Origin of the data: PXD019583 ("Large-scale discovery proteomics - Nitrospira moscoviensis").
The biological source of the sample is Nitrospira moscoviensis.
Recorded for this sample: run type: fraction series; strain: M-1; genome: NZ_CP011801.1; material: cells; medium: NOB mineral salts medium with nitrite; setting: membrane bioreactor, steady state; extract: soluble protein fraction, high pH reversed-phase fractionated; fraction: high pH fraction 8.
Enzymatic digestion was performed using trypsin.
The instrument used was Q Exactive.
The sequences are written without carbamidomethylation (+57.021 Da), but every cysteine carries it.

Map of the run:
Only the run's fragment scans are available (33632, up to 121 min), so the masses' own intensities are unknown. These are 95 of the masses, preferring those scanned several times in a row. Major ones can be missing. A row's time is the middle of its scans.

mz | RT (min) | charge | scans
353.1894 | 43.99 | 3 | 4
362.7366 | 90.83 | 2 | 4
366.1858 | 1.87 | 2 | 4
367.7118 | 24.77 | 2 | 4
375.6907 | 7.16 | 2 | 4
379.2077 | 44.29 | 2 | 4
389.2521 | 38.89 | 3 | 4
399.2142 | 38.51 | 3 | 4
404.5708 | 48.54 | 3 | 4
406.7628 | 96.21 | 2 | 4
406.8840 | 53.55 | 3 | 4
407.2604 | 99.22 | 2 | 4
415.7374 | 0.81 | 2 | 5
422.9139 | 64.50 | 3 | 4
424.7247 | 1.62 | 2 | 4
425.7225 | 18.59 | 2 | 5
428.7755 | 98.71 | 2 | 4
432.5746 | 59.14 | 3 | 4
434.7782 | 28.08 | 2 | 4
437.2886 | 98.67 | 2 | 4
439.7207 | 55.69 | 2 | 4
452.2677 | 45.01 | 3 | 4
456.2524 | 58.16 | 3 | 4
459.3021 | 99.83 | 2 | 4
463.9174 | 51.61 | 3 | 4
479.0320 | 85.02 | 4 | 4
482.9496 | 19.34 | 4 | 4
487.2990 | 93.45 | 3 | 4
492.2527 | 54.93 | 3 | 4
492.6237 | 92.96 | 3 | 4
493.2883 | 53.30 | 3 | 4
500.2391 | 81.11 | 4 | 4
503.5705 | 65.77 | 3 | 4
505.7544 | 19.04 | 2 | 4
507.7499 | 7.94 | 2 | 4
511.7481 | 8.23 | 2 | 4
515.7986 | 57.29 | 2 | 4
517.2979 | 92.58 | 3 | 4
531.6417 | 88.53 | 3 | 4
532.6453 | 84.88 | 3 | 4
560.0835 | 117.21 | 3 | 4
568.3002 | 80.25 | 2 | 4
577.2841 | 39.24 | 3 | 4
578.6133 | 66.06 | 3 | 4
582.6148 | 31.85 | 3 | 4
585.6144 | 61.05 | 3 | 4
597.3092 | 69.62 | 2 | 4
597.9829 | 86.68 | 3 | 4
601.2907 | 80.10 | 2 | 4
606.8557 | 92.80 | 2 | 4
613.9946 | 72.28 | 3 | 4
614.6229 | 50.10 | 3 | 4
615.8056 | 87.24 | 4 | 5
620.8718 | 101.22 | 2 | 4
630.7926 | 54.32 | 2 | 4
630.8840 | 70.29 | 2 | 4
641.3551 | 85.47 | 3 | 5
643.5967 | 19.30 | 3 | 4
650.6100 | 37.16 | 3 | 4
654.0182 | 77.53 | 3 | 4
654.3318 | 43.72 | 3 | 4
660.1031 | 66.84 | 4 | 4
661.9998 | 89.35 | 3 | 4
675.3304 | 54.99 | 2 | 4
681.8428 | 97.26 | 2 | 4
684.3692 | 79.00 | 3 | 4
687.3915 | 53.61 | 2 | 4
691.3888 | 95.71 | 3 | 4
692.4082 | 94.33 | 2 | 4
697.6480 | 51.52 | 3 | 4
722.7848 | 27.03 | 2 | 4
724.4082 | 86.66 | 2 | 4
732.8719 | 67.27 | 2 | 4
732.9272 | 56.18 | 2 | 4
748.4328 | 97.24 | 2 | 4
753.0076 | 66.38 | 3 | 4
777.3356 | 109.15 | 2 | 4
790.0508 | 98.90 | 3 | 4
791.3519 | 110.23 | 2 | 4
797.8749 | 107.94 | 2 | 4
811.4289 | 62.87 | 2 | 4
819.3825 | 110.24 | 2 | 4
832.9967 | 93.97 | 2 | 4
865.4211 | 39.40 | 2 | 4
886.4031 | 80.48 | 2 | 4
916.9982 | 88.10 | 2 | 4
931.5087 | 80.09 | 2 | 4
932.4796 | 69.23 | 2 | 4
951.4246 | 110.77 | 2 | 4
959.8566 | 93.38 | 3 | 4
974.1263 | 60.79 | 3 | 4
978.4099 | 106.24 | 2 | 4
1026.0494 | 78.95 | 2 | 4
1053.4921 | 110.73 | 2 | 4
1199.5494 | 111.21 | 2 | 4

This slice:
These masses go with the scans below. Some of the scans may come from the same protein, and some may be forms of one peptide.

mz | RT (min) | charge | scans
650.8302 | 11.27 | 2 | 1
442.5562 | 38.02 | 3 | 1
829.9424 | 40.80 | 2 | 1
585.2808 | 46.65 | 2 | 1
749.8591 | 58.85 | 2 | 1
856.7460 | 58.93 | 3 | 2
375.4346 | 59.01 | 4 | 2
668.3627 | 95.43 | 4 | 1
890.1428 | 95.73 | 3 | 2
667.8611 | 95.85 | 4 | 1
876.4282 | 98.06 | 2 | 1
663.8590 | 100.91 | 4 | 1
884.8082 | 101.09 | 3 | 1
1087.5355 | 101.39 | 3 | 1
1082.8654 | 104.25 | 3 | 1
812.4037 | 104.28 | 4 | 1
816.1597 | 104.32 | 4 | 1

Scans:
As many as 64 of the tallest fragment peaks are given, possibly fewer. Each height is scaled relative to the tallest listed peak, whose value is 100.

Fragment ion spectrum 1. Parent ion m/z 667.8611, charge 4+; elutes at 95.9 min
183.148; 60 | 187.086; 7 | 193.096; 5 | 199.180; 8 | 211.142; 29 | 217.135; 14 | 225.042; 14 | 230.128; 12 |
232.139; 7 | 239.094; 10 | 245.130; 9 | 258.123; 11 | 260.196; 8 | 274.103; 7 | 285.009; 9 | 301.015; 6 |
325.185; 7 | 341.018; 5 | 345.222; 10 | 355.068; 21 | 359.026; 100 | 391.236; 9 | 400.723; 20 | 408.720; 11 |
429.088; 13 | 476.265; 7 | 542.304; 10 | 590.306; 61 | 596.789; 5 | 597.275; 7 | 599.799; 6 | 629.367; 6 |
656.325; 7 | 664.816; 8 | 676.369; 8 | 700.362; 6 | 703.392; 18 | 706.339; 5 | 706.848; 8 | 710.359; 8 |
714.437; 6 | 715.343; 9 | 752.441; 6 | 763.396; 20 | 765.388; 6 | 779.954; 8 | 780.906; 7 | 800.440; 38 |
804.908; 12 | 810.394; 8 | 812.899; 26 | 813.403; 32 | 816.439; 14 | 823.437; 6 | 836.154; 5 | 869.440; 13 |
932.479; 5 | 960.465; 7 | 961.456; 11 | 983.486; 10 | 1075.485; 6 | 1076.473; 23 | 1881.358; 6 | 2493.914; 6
Ions assigned:
ion	m/z
y2 +GR	232.139
y3 +I	345.222
y4 +M	476.265
y5 +N	590.306
y6 +I	703.392
y7 +P	800.440
y7 2+	400.723
b2 +IP	211.142
b7	700.362
b16-H2O 2+	869.440
a2	183.148
int(PIN)	325.185
Matches:
1. IPPYGTALLM(ox)THETLTIPINMIGR: 90%
Another precursor seems to contribute: MLDASSTFYGYSADVMLK, charge 3, m/z 666.97; its peaks: b2 245.130, y2 260.196, y3 391.236, y6 676.369, y7 763.396, y9 983.486

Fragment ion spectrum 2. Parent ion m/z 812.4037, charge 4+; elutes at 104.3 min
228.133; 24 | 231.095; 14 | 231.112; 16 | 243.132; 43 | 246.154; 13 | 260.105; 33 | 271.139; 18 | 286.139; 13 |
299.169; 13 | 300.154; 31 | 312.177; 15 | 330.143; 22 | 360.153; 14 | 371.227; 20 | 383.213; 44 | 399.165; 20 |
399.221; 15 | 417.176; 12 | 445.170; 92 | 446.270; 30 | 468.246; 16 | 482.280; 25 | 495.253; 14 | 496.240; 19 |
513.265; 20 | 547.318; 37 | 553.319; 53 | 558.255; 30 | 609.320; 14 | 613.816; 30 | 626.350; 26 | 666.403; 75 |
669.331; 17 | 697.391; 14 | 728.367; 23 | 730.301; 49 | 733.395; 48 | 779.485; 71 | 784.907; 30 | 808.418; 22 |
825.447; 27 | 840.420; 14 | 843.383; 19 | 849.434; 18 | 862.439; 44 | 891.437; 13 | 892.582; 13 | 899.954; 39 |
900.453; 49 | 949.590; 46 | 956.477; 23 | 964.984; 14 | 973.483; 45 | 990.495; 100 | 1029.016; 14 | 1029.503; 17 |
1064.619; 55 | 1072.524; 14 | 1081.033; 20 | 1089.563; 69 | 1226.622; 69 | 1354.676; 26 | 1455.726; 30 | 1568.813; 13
Ions assigned:
ion	m/z
y2 +AR	246.154
y4 +SL	446.270
y5 +T	547.318
y6 +W	733.395
y7 +E	862.439
y8 +Q	990.495
y9 +V	1089.563
y10 +H	1226.622
y10 2+	613.816
y11 +Q	1354.676
y12 +T	1455.726
y12 2+	728.367
y13 +L	1568.813
y13 2+	784.907
y14 2+ +E	849.434
y15 2+ +T	899.954
y16 2+ +F	973.483
y18 2+ +SQ	1081.033
b2 +LE	243.132
b3 +G	300.154
b4 +V	399.221
b5 +N	513.265
b6 +L	626.350
b7 +A	697.391
b8 +Q	825.447
b9 +M	956.477
y11-NH3 2+	669.331
y14-H2O 2+	840.420
y15-NH3 2+	891.437
b5-H2O	495.253
b5-NH3	496.240
b6-NH3	609.320
b8-NH3	808.418
a4	371.227
int(NL)	228.133
int(TE)	231.095
int(QM)	260.105
int(GVN)	271.139
int(EGV)	286.139
int(NLA)	299.169
int(EWT-H2O)	399.165
int(EWT)	417.176
y15 2+ 13C	900.453
Matches:
1. LEGVNLAQMQSQFTELTQHVQEWTSLAR via the M+2 peak: 98%

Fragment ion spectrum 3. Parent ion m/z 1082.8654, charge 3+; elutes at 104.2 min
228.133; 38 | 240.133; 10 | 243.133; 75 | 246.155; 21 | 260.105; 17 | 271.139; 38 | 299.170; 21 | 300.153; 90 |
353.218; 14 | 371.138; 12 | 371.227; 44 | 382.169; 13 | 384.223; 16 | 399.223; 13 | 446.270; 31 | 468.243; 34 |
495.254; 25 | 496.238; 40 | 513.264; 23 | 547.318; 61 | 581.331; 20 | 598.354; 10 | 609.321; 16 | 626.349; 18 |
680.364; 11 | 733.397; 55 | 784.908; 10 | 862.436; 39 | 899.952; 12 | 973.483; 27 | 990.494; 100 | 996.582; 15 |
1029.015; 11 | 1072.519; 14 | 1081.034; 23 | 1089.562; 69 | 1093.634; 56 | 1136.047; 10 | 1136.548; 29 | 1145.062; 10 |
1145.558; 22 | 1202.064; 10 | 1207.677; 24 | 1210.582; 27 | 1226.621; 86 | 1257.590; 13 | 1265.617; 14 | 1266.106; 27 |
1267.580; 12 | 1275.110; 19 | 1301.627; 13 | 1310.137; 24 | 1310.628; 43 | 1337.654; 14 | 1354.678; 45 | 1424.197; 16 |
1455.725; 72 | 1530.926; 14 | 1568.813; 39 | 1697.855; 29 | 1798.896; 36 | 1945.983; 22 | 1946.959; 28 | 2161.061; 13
Ions assigned:
ion	m/z
y2 +AR	246.155
y4 +SL	446.270
y5 +T	547.318
y6 +W	733.397
y7 +E	862.436
y8 +Q	990.494
y9 +V	1089.562
y10 +H	1226.621
y11 +Q	1354.678
y12 +T	1455.725
y13 +L	1568.813
y13 2+	784.908
y14 +E	1697.855
y15 +T	1798.896
y15 2+	899.952
y16 +F	1945.983
y16 2+	973.483
y18 +SQ	2161.061
y18 2+	1081.034
y19 2+ +Q	1145.062
y20 2+ +M	1210.582
y21 2+ +Q(deam)	1275.110
y22 2+ +A	1310.628
y24 2+ +NL	1424.197
b2 +LE	243.133
b3 +G	300.153
b4 +V	399.223
b5 +N	513.264
b6 +L	626.349
y11-NH3	1337.654
y18-NH3 2+	1072.519
y19-H2O 2+	1136.047
y19-NH3 2+	1136.548
y20-NH3 2+	1202.064
y21-H2O 2+	1266.106
y22-H2O 2+	1301.627
b5-H2O	495.254
b5-NH3	496.238
b6-NH3	609.321
b7-NH3	680.364
a4	371.227
a6	598.354
int(NL)	228.133
int(MQ)	260.105
int(GVN)	271.139
int(NLA)	299.170
int(GVNL)	384.223
y19 2+ 13C	1145.558
Matches:
1. LEGVNLAQ(deam)MQSQFTELTQHVQEWTSLAR via the M+1 peak: 80%
2. LEGVNLAQMQ(deam)SQFTELTQHVQEWTSLAR via the M+1 peak: 5%

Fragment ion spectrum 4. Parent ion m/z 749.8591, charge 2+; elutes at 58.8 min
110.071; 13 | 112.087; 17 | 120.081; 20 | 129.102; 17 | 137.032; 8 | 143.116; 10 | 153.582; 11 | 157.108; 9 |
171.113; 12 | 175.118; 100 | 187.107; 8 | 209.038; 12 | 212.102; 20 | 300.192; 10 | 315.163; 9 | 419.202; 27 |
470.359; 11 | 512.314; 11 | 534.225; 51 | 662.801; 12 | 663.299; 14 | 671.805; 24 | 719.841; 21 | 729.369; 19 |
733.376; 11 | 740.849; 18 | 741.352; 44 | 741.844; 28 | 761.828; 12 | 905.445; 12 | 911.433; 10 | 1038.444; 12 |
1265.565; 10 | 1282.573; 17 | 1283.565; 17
Ions assigned:
ion	m/z
y1 +R	175.118
y10 2+	671.805
b3 +RFD	419.202
b4 +D	534.225
b10 2+	662.801
y1-H2O	157.108
y10-NH3 2+	663.299
precursor-H2O 2+	740.849
precursor-NH3 2+	741.352
immonium R-NH3	112.087
immonium F	120.081
Matches:
1. RFDDFLNEMRR: 90%

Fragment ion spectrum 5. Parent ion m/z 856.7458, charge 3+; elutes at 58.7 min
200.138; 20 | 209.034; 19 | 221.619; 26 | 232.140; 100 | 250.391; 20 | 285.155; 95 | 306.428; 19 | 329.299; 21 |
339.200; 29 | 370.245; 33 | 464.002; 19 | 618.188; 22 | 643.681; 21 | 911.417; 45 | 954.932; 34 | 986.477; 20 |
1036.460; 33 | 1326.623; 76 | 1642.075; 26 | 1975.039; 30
Ions assigned:
ion	m/z
y2 +GR	232.140
y9	986.477
y12 +PDQ	1326.623
y17 2+	911.417
y18 2+ +S	954.932
y19 2+ +Y	1036.460
b3 +IGN	285.155
Matches:
1. IGNLVYSPSSSHPDQPVNLSEN(deam)GR: 90%

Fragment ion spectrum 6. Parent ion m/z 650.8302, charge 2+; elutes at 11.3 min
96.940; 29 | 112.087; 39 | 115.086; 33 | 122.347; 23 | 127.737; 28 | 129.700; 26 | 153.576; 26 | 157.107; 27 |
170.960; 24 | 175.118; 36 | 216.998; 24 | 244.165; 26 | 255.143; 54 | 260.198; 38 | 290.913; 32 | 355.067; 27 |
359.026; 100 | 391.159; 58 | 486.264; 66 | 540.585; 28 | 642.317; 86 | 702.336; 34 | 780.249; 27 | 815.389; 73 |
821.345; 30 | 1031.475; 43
Ions assigned:
ion	m/z
y1 +R	175.118
y7	815.389
y9 +TD	1031.475
b4	486.264
b6 +SE	702.336
y1-H2O	157.107
y2-NH3	255.143
precursor-NH3 2+	642.317
immonium R-NH3	112.087
Matches:
1. RITDSEQQAPR: 90%

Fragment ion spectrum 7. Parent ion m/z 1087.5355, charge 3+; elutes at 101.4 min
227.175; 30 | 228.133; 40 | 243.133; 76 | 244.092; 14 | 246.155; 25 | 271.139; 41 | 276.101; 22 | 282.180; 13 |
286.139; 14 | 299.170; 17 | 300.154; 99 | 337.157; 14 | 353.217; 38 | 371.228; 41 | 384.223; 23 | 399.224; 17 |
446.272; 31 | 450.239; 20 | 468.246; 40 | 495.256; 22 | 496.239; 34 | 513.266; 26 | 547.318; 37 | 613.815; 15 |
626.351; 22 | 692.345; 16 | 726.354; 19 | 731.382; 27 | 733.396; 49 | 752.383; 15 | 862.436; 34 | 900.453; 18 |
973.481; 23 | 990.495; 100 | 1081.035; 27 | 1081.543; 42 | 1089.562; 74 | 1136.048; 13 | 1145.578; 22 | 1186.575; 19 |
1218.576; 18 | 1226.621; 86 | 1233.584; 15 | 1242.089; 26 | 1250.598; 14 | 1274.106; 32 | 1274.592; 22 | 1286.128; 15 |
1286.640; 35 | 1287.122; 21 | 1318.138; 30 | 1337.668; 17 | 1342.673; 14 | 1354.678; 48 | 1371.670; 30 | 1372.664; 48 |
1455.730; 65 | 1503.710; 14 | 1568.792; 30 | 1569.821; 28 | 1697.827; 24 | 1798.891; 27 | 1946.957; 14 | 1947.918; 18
Ions assigned:
ion	m/z
y2 +AR	246.155
y4 +SL	446.272
y5 +T	547.318
y6 +W	733.396
y7 +E	862.436
y8 +Q	990.495
y9 +V	1089.562
y10 +H	1226.621
y10 2+	613.815
y11 +Q	1354.678
y12 +T	1455.730
y13 +L	1568.792
y15 +TE	1798.891
y16 2+ +F	973.481
y18 2+ +SQ	1081.035
y20 2+ +M(ox)Q	1218.576
y22 2+ +AQ	1318.138
b2 +LE	243.133
b3 +G	300.154
b4 +V	399.224
b5 +N	513.266
b6 +L	626.351
b20 2+	1136.048
y11-NH3	1337.668
y20-CH4SO 2+	1186.575
y21-NH3 2+	1274.106
y22-CH4SO 2+	1286.128
b5-H2O	495.256
b5-NH3	496.239
a4	371.228
precursor-H2O 3+	1081.543
int(NL)	228.133
int(GVN)	271.139
int(QM(ox))	276.101
int(EGV)	286.139
int(NLA)	299.170
int(GVNL)	384.223
y22-CH4SO 2+ 13C	1286.640
Matches:
1. LEGVNLAQM(ox)QSQFTELTQHVQEWTSLAR: 99%

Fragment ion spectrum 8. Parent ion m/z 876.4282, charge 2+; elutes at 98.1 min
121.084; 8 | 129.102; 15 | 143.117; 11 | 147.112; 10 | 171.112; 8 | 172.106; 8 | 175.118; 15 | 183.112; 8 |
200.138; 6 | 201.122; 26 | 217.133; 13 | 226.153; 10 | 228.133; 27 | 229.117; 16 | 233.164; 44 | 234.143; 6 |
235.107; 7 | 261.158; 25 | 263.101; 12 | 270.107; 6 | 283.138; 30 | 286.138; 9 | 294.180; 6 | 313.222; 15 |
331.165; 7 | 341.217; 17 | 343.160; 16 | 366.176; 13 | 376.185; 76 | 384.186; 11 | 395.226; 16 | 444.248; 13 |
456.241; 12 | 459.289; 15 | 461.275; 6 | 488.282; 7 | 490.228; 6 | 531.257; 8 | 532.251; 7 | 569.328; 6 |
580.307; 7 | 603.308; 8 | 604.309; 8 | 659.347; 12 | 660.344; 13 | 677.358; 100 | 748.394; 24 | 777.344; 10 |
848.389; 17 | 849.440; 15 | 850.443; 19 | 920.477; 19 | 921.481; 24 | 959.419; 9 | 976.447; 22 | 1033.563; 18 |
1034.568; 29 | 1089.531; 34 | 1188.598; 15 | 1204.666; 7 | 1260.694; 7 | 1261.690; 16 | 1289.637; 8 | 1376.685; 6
Ions assigned:
ion	m/z
y1 +R	175.118
y4 +ALE	488.282
y7 +ACE	848.389
y8 +Q	976.447
y9 +I	1089.531
y10 +V	1188.598
y11 +T	1289.637
y12 +S	1376.685
b2 +LD	229.117
b3 +F	376.185
y8-NH3	959.419
a2	201.122
int(VIQ)	341.217
Matches:
1. LDFSTVIQACEALER: 99%
Another precursor seems to contribute: LFDIGGILATAPGQTFK, charge 2, m/z 874.98; its peaks: y1 147.112, b2 261.158, y2 294.180, y3 395.226, y5 580.307, b6 603.308, y6 677.358, y7 748.394, y8 849.440, y9 920.477, y10 1033.563, y13 1260.694

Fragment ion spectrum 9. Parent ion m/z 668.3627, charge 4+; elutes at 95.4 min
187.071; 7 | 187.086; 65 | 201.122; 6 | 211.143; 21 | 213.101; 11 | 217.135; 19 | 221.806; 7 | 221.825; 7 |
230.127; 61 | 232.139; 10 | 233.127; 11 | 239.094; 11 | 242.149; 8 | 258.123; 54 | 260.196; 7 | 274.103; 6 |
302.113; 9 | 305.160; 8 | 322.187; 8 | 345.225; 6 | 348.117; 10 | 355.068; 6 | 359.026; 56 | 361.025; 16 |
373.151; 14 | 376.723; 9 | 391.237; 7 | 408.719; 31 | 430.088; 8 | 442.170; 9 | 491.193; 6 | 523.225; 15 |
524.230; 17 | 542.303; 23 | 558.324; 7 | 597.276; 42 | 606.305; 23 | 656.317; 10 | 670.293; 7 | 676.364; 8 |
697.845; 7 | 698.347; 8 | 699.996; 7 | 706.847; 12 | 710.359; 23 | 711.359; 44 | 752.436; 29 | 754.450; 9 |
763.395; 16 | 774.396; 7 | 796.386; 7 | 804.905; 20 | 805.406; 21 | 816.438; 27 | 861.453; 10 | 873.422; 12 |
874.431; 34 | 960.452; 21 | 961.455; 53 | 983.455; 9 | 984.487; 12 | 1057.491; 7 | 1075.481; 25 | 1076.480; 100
Ions assigned:
ion	m/z
y2 +GR	232.139
y3 +I	345.225
y5 +NM(ox)	606.305
y7 +PI	816.438
y7 2+	408.719
b2 +IP	211.143
b14 2+	763.395
y5-CH4SO	542.303
y7-CH4SO	752.436
y7-CH4SO 2+	376.723
b16-H2O 2+	861.453
Matches:
1. IPPYGTALLMTHETLTIPINM(ox)IGR via the M+2 peak: 50%

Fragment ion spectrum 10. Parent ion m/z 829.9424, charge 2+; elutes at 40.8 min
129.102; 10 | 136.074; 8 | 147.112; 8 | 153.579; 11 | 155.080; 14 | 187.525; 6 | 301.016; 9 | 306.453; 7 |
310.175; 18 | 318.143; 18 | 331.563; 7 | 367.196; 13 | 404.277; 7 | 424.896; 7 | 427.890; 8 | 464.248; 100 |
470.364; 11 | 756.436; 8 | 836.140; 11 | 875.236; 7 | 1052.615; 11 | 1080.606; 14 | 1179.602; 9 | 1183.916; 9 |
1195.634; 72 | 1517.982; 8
Ions assigned:
ion	m/z
y1 +K	147.112
y2 +Y	310.175
y3 +G	367.196
y4 +P	464.248
b8	756.436
b11 +PQV	1080.606
b12 +D	1195.634
y1-H2O	129.102
a11	1052.615
int(GP)	155.080
int(PGY)	318.143
immonium Y	136.074
Matches:
1. RGLIASTGPQVDPGYK: 90%

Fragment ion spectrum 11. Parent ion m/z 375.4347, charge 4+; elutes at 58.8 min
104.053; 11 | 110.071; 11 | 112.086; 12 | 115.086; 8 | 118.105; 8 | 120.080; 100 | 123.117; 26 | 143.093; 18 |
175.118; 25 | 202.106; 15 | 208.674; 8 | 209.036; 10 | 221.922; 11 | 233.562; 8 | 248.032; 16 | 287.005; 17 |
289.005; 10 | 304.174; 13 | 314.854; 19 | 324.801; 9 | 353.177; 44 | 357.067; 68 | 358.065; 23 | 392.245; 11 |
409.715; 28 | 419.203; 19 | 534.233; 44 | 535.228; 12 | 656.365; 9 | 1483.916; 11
The same neutral mass as scan 4, at another charge and at about the same time. Shared peaks include that scan's b3, b4 and y1.
Ions assigned:
ion	m/z
y1 +R	175.118
y5 2+	353.177
y6 2+ +L	409.715
b2 +RF	304.174
b3 +D	419.203
b4 +D	534.233
immonium M	104.053
immonium R-NH3	112.086
immonium F	120.080
Matches:
1. RFDDFLNEMRR: 99%

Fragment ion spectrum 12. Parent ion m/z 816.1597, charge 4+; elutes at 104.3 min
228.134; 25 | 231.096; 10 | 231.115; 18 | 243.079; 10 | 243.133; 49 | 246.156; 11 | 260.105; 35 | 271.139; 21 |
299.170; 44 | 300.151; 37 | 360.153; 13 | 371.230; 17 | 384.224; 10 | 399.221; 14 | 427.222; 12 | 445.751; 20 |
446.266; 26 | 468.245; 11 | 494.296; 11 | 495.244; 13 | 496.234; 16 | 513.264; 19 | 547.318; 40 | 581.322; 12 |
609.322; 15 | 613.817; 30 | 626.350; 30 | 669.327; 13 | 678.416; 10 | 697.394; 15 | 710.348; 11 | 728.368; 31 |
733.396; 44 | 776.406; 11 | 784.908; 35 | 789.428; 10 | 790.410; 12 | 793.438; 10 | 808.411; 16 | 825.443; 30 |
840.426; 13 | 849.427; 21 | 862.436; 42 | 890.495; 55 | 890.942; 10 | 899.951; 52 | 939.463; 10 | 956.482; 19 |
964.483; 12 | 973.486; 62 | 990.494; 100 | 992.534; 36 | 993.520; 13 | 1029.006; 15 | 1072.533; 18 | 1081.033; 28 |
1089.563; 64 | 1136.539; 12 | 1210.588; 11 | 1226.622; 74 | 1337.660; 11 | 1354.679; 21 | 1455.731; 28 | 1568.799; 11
Ions assigned:
ion	m/z
y2 +AR	246.156
y4 +SL	446.266
y5 +T	547.318
y6 +W	733.396
y7 +E	862.436
y8 +Q	990.494
y9 +V	1089.563
y10 +H	1226.622
y10 2+	613.817
y11 +Q	1354.679
y12 +T	1455.731
y12 2+	728.368
y13 +L	1568.799
y13 2+	784.908
y14 2+ +E	849.427
y15 2+ +T	899.951
y16 2+ +F	973.486
y18 2+ +SQ	1081.033
b2 +LE	243.133
b3 +G	300.151
b4 +V	399.221
b5 +N	513.264
b6 +L	626.350
b8 +AQ	825.443
y9-NH3	1072.533
y11-NH3	1337.660
y11-NH3 2+	669.327
y14-H2O 2+	840.426
y15-H2O 2+	890.942
y16-H2O 2+	964.483
y17-NH3 2+	1029.006
y19-NH3 2+	1136.539
b5-NH3	496.234
b6-NH3	609.322
b8-NH3	808.411
a4	371.230
int(NL)	228.134
int(TE)	231.096
int(GVN)	271.139
int(NLA)	299.170
int(GVNL)	384.224
Matches:
1. LEGVNLAQM(ox)QSQFTELTQHVQEWTSLAR via the M+1 peak: 90%

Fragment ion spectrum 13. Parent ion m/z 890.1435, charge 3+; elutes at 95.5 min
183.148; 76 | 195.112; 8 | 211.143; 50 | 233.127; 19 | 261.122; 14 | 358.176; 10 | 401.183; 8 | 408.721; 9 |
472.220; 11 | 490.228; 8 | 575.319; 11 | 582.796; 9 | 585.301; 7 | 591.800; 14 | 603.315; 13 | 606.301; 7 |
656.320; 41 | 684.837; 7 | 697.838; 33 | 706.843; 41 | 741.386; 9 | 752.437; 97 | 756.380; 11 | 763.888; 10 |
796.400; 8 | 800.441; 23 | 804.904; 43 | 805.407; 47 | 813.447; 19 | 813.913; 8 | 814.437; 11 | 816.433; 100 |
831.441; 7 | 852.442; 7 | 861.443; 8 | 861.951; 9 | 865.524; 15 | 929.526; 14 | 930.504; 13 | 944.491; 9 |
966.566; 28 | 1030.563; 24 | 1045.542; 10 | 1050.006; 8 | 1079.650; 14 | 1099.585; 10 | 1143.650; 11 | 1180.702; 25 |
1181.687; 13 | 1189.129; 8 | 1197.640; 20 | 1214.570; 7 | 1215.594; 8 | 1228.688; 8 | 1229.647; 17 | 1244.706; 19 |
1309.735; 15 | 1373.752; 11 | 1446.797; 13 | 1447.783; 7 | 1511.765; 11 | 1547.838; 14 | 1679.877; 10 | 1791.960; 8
Ions assigned:
ion	m/z
y5	606.301
y7 +PI	816.433
y7 2+	408.721
y8 +I	929.526
y9 +T	1030.563
y10 +L	1143.650
y11 +T	1244.706
y12 +E	1373.752
y20 2+	1099.585
y22 2+ +PY	1229.647
y23 3+ +P	852.442
b2 +IP	211.143
b8	813.447
y7-CH4SO	752.437
y8-CH4SO	865.524
y9-CH4SO	966.566
y10-CH4SO	1079.650
y11-CH4SO	1180.702
y12-CH4SO	1309.735
y13-CH4SO	1446.797
y14-CH4SO	1547.838
y16-CH4SO	1791.960
y22-CH4SO 2+	1197.640
b16-H2O 2+	861.443
a2	183.148
int(PPY)	358.176
int(PINM(ox))	472.220
int(PYGTA)	490.228
int(PINM(ox)I)	585.301
int(PYGTAL)	603.315
b16-H2O 2+ 13C	861.951
Matches:
1. IPPYGTALLMTHETLTIPINM(ox)IGR: 90%

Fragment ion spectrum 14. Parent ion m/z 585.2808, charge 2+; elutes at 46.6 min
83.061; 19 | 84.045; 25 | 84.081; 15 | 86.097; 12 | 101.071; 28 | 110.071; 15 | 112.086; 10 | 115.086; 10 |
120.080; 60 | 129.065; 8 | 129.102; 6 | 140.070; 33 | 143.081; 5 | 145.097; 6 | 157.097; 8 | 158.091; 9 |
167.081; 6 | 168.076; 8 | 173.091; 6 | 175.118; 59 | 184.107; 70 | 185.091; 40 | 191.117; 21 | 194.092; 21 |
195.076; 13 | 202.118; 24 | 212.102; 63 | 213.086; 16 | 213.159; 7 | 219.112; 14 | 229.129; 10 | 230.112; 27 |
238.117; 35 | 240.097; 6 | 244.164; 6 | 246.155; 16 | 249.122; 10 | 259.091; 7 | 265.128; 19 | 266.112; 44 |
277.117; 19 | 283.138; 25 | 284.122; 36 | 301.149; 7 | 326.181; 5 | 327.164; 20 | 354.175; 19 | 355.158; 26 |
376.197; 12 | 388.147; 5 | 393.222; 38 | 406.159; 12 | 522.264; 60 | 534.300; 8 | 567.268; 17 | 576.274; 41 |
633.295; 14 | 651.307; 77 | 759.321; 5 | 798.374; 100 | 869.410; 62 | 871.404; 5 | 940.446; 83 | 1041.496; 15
Ions assigned:
ion	m/z
y1 +R	175.118
y2 +A	246.155
y3 +F	393.222
y4 +E	522.264
y5 +E	651.307
y6 +F	798.374
y7 +A	869.410
y8 +A	940.446
y9 +T	1041.496
b2 +QT	230.112
b3 +A	301.149
y1-NH3	158.091
y2-NH3	229.129
y3-NH3	376.197
y5-H2O	633.295
b2-H2O	212.102
b2-NH3	213.086
b3-H2O	283.138
b3-NH3	284.122
b4-H2O	354.175
b4-NH3	355.158
b7-H2O	759.321
a1	101.071
a2	202.118
precursor-H2O 2+	576.274
int(AA-CO)	115.086
int(AA)	143.081
int(TA-CO)	145.097
int(TA)	173.091
int(AF-CO)	191.117
int(AF)	219.112
int(FE-CO)	249.122
int(EE)	259.091
int(FE)	277.117
int(FEE-H2O)	388.147
int(FEE)	406.159
immonium E-H2O	84.045
immonium R-NH3	112.086
immonium F	120.080
Matches:
1. QTAAFEEFAR: 99%

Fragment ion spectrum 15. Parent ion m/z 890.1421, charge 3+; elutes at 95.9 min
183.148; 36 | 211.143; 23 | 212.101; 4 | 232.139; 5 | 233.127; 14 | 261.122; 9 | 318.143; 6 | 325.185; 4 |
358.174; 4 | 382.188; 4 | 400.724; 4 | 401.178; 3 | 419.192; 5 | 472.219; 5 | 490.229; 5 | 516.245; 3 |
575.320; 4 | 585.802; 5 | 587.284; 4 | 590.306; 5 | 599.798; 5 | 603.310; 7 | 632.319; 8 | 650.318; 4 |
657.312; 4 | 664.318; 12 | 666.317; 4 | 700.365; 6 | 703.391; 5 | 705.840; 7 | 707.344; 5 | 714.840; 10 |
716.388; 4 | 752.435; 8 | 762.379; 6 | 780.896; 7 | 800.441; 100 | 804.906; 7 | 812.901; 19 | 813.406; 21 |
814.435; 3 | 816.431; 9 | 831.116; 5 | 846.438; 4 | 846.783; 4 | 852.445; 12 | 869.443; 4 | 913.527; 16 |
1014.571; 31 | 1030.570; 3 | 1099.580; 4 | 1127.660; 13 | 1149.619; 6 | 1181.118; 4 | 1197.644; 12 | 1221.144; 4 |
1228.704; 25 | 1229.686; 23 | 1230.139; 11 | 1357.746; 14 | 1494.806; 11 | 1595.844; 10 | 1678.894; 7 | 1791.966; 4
The same precursor as scan 13 and at about the same time. A modification may sit on another residue here, which would move the fragments between the two sites. The peaks in common include scan 13's b2, y20 2+ and y23 3+.
Ions assigned:
ion	m/z
y2 +GR	232.139
y5 +NMI	590.306
y6 +I	703.391
y7 +P	800.441
y7 2+	400.724
y8 +I	913.527
y9 +T	1014.571
y10 +L	1127.660
y11 +T	1228.704
y12 +E	1357.746
y13 +H	1494.806
y14 +T	1595.844
y20 2+	1099.580
y21 2+ +Y	1181.118
y23 3+ +PP	852.445
b2 +IP	211.143
b7	700.365
y15-CH4SO	1678.894
y16-CH4SO	1791.966
b14-H2O 2+	762.379
b16-H2O 2+	869.443
a2	183.148
int(PY-CO)	233.127
int(PY)	261.122
int(PYG)	318.143
int(PIN)	325.185
int(PPY)	358.174
int(PYGT)	419.192
int(PYGTA)	490.229
int(PPYGT)	516.245
int(PPYGTA)	587.284
int(PYGTAL)	603.310
Matches:
1. IPPYGTALLM(ox)THETLTIPINMIGR: 99%

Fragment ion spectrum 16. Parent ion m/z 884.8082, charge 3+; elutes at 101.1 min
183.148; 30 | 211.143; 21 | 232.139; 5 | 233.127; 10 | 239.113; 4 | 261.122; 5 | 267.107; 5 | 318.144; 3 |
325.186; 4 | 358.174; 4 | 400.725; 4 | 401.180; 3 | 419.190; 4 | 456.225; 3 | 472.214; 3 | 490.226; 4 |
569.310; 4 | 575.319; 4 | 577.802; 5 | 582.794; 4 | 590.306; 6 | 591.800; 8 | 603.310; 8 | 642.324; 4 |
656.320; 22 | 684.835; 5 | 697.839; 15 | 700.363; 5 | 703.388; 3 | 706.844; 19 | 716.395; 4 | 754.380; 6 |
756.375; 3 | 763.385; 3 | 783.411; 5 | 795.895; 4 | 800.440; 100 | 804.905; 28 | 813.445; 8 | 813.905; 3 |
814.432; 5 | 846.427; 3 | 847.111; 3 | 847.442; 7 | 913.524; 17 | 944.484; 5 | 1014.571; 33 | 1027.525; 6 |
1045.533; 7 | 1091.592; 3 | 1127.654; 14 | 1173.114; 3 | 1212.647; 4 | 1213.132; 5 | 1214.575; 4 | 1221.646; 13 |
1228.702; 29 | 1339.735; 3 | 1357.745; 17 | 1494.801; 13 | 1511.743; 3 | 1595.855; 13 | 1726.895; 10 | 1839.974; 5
Against scan 15, the neutral mass is about 16.00 Da lighter. Recurring here: scan 15's y7 2+, y8, y9, y10, y11, y12, y13 and y14. Shifted by that mass, divided by the ion's charge: that scan's y20 2+ to 1091.592, y21 2+ to 1173.114, y23 3+ to 847.111.
Ions assigned:
ion	m/z
y2 +GR	232.139
y5 +NMI	590.306
y6 +I	703.388
y7 +P	800.440
y7 2+	400.725
y8 +I	913.524
y9 +T	1014.571
y10 +L	1127.654
y11 +T	1228.702
y12 +E	1357.745
y13 +H	1494.801
y14 +T	1595.855
y15 +M	1726.895
y16 +L	1839.974
y20 2+	1091.592
y21 2+ +Y	1173.114
y22 2+ +P	1221.646
y23 3+ +P	847.111
b2 +IP	211.143
b7	700.363
b8 +L	813.445
b14 2+	763.385
y7-NH3	783.411
y12-H2O	1339.735
y22-H2O 2+	1212.647
y22-NH3 2+	1213.132
b14-H2O 2+	754.380
a2	183.148
int(PY-CO)	233.127
int(TH)	239.113
int(PY)	261.122
int(HE)	267.107
int(PYG)	318.144
int(PIN)	325.186
int(PPY)	358.174
int(PYGT)	419.190
int(PINM)	456.225
int(PYGTA)	490.226
int(PINMI)	569.310
int(PYGTAL)	603.310
y23 3+ 13C	847.442
Matches:
1. IPPYGTALLMTHETLTIPINMIGR: 99%

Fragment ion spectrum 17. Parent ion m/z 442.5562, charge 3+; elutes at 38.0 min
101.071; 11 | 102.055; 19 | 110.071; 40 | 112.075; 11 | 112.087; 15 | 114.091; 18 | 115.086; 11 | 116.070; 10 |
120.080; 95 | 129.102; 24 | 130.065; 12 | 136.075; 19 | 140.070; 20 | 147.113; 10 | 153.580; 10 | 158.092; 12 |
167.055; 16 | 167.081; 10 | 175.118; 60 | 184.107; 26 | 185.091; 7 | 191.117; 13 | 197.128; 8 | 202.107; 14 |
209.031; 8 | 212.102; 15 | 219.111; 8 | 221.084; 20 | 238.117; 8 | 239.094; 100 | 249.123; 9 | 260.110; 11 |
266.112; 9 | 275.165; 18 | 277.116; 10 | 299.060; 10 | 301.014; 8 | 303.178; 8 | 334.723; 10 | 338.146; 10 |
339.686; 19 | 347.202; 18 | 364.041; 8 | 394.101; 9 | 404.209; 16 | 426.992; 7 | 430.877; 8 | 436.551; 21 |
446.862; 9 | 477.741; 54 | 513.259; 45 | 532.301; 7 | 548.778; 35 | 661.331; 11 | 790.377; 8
Ions assigned:
ion	m/z
y1 +R	175.118
y4 2+ +FAR	275.165
y5 2+ +E	339.686
y6 2+ +E	404.209
y7 2+ +F	477.741
y8 2+ +A	513.259
y9 2+ +A	548.778
y1-NH3	158.092
y4-NH3	532.301
y6-NH3	790.377
b2-H2O	212.102
a1	101.071
precursor-H2O 3+	436.551
int(AF-CO)	191.117
int(AF)	219.111
int(FE-CO)	249.123
int(FE)	277.116
immonium E	102.055
immonium R-NH3	112.087
immonium F	120.080
Matches:
1. QTAAFEEFARR: 99%

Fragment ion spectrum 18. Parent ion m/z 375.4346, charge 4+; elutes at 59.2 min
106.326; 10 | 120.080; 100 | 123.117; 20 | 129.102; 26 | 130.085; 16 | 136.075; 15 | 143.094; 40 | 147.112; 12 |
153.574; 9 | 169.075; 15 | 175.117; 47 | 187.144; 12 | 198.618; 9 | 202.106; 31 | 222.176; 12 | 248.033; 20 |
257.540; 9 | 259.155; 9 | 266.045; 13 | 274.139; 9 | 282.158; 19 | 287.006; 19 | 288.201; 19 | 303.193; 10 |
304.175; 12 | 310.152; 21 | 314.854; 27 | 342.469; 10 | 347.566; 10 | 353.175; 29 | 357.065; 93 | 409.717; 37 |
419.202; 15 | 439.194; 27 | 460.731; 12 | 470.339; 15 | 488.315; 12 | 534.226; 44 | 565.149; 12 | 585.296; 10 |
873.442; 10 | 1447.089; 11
The same precursor as scan 11 and at about the same time. Shared peaks include scan 11's b2, b3, b4, y1, y5 2+ and y6 2+.
Ions assigned:
ion	m/z
y1 +R	175.117
y5 2+	353.175
y6 2+ +L	409.717
b2 +RF	304.175
b3 +D	419.202
b4 +D	534.226
immonium F	120.080
Matches:
1. RFDDFLNEMRR: 99%

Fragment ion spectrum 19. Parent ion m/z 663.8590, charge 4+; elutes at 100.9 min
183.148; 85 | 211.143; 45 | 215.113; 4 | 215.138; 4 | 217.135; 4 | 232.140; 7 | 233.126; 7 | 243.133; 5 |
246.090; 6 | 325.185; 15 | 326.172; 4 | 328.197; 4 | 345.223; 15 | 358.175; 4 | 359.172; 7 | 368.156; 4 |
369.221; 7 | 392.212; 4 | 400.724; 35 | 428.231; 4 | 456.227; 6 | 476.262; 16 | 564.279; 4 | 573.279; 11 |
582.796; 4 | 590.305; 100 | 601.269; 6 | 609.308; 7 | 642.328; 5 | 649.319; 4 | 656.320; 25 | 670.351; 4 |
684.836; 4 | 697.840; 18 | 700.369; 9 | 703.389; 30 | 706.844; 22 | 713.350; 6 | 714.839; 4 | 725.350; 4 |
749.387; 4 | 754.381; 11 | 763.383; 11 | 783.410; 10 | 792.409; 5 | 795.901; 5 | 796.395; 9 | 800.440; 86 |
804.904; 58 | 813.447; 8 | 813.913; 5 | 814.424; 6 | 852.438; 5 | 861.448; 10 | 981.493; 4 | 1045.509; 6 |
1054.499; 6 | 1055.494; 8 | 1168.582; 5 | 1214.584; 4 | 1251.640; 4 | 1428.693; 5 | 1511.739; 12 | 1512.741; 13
The same neutral mass as scan 16, in a different charge state and at about the same time. Recurring here: that scan's b7, b8, b14 2+, y2, y5, y6, y7 and y7 2+.
Ions assigned:
ion	m/z
y2 +GR	232.140
y3 +I	345.223
y4 +M	476.262
y5 +N	590.305
y6 +I	703.389
y7 +P	800.440
y7 2+	400.724
b2 +IP	211.143
b7	700.369
b8 +L	813.447
b14 2+	763.383
y2-NH3	215.113
y3-NH3	328.197
y5-NH3	573.279
y7-NH3	783.410
y7-NH3 2+	392.212
b14-H2O 2+	754.381
b16-H2O 2+	861.448
a2	183.148
int(TL)	215.138
int(NM)	246.090
int(PIN)	325.185
int(PPY)	358.175
int(INM)	359.172
int(THE)	368.156
int(PINM)	456.227
Matches:
1. IPPYGTALLMTHETLTIPINMIGR: 90%

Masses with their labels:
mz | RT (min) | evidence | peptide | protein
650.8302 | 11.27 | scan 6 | RITDSEQQAPR | Putative dCTP deaminase (A0A0K2GHR9)
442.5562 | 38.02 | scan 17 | QTAAFEEFARR | Putative dCTP deaminase (A0A0K2GHR9)
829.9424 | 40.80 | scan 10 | RGLIASTGPQVDPGYK | Putative dCTP deaminase (A0A0K2GHR9)
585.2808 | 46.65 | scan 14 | QTAAFEEFAR | Putative dCTP deaminase (A0A0K2GHR9)
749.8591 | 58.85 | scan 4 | RFDDFLNEMRR | Putative dCTP deaminase (A0A0K2GHR9)
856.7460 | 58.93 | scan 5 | IGNLVYSPSSSHPDQPVNLSEN(deam)GR | Putative dCTP deaminase (A0A0K2GHR9)
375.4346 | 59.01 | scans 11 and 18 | RFDDFLNEMRR | Putative dCTP deaminase (A0A0K2GHR9)
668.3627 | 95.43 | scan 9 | IPPYGTALLMTHETLTIPINM(ox)IGR via the M+2 peak (uncertain) | Putative dCTP deaminase (A0A0K2GHR9), if the peptide is right
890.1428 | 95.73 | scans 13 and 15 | IPPYGTALLM(ox)THETLTIPINMIGR | Putative dCTP deaminase (A0A0K2GHR9)
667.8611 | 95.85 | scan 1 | IPPYGTALLM(ox)THETLTIPINMIGR | Putative dCTP deaminase (A0A0K2GHR9)
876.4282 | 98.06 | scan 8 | LDFSTVIQACEALER | Putative dCTP deaminase (A0A0K2GHR9)
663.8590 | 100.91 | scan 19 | IPPYGTALLMTHETLTIPINMIGR | Putative dCTP deaminase (A0A0K2GHR9)
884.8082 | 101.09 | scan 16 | IPPYGTALLMTHETLTIPINMIGR | Putative dCTP deaminase (A0A0K2GHR9)
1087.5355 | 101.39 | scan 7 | LEGVNLAQM(ox)QSQFTELTQHVQEWTSLAR | Putative dCTP deaminase (A0A0K2GHR9)
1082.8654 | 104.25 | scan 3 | LEGVNLAQ(deam)MQSQFTELTQHVQEWTSLAR via the M+1 peak (uncertain) | Putative dCTP deaminase (A0A0K2GHR9)
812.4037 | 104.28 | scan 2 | LEGVNLAQMQSQFTELTQHVQEWTSLAR via the M+2 peak | Putative dCTP deaminase (A0A0K2GHR9)
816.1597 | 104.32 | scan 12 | LEGVNLAQM(ox)QSQFTELTQHVQEWTSLAR via the M+1 peak | Putative dCTP deaminase (A0A0K2GHR9)

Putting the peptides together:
- Scans 1, 2, 3, 4, 5, 6, 7, 8, 10, 11, 12, 13, 14, 15, 16, 17, 18 and 19: 9 peptides of Putative dCTP deaminase (NITMOv2_3786, A0A0K2GHR9). These scans cover residues 36-59, 63-86, 96-111, 171-230 and 265-279 of its 304 residues. Scan 9 may belong here too.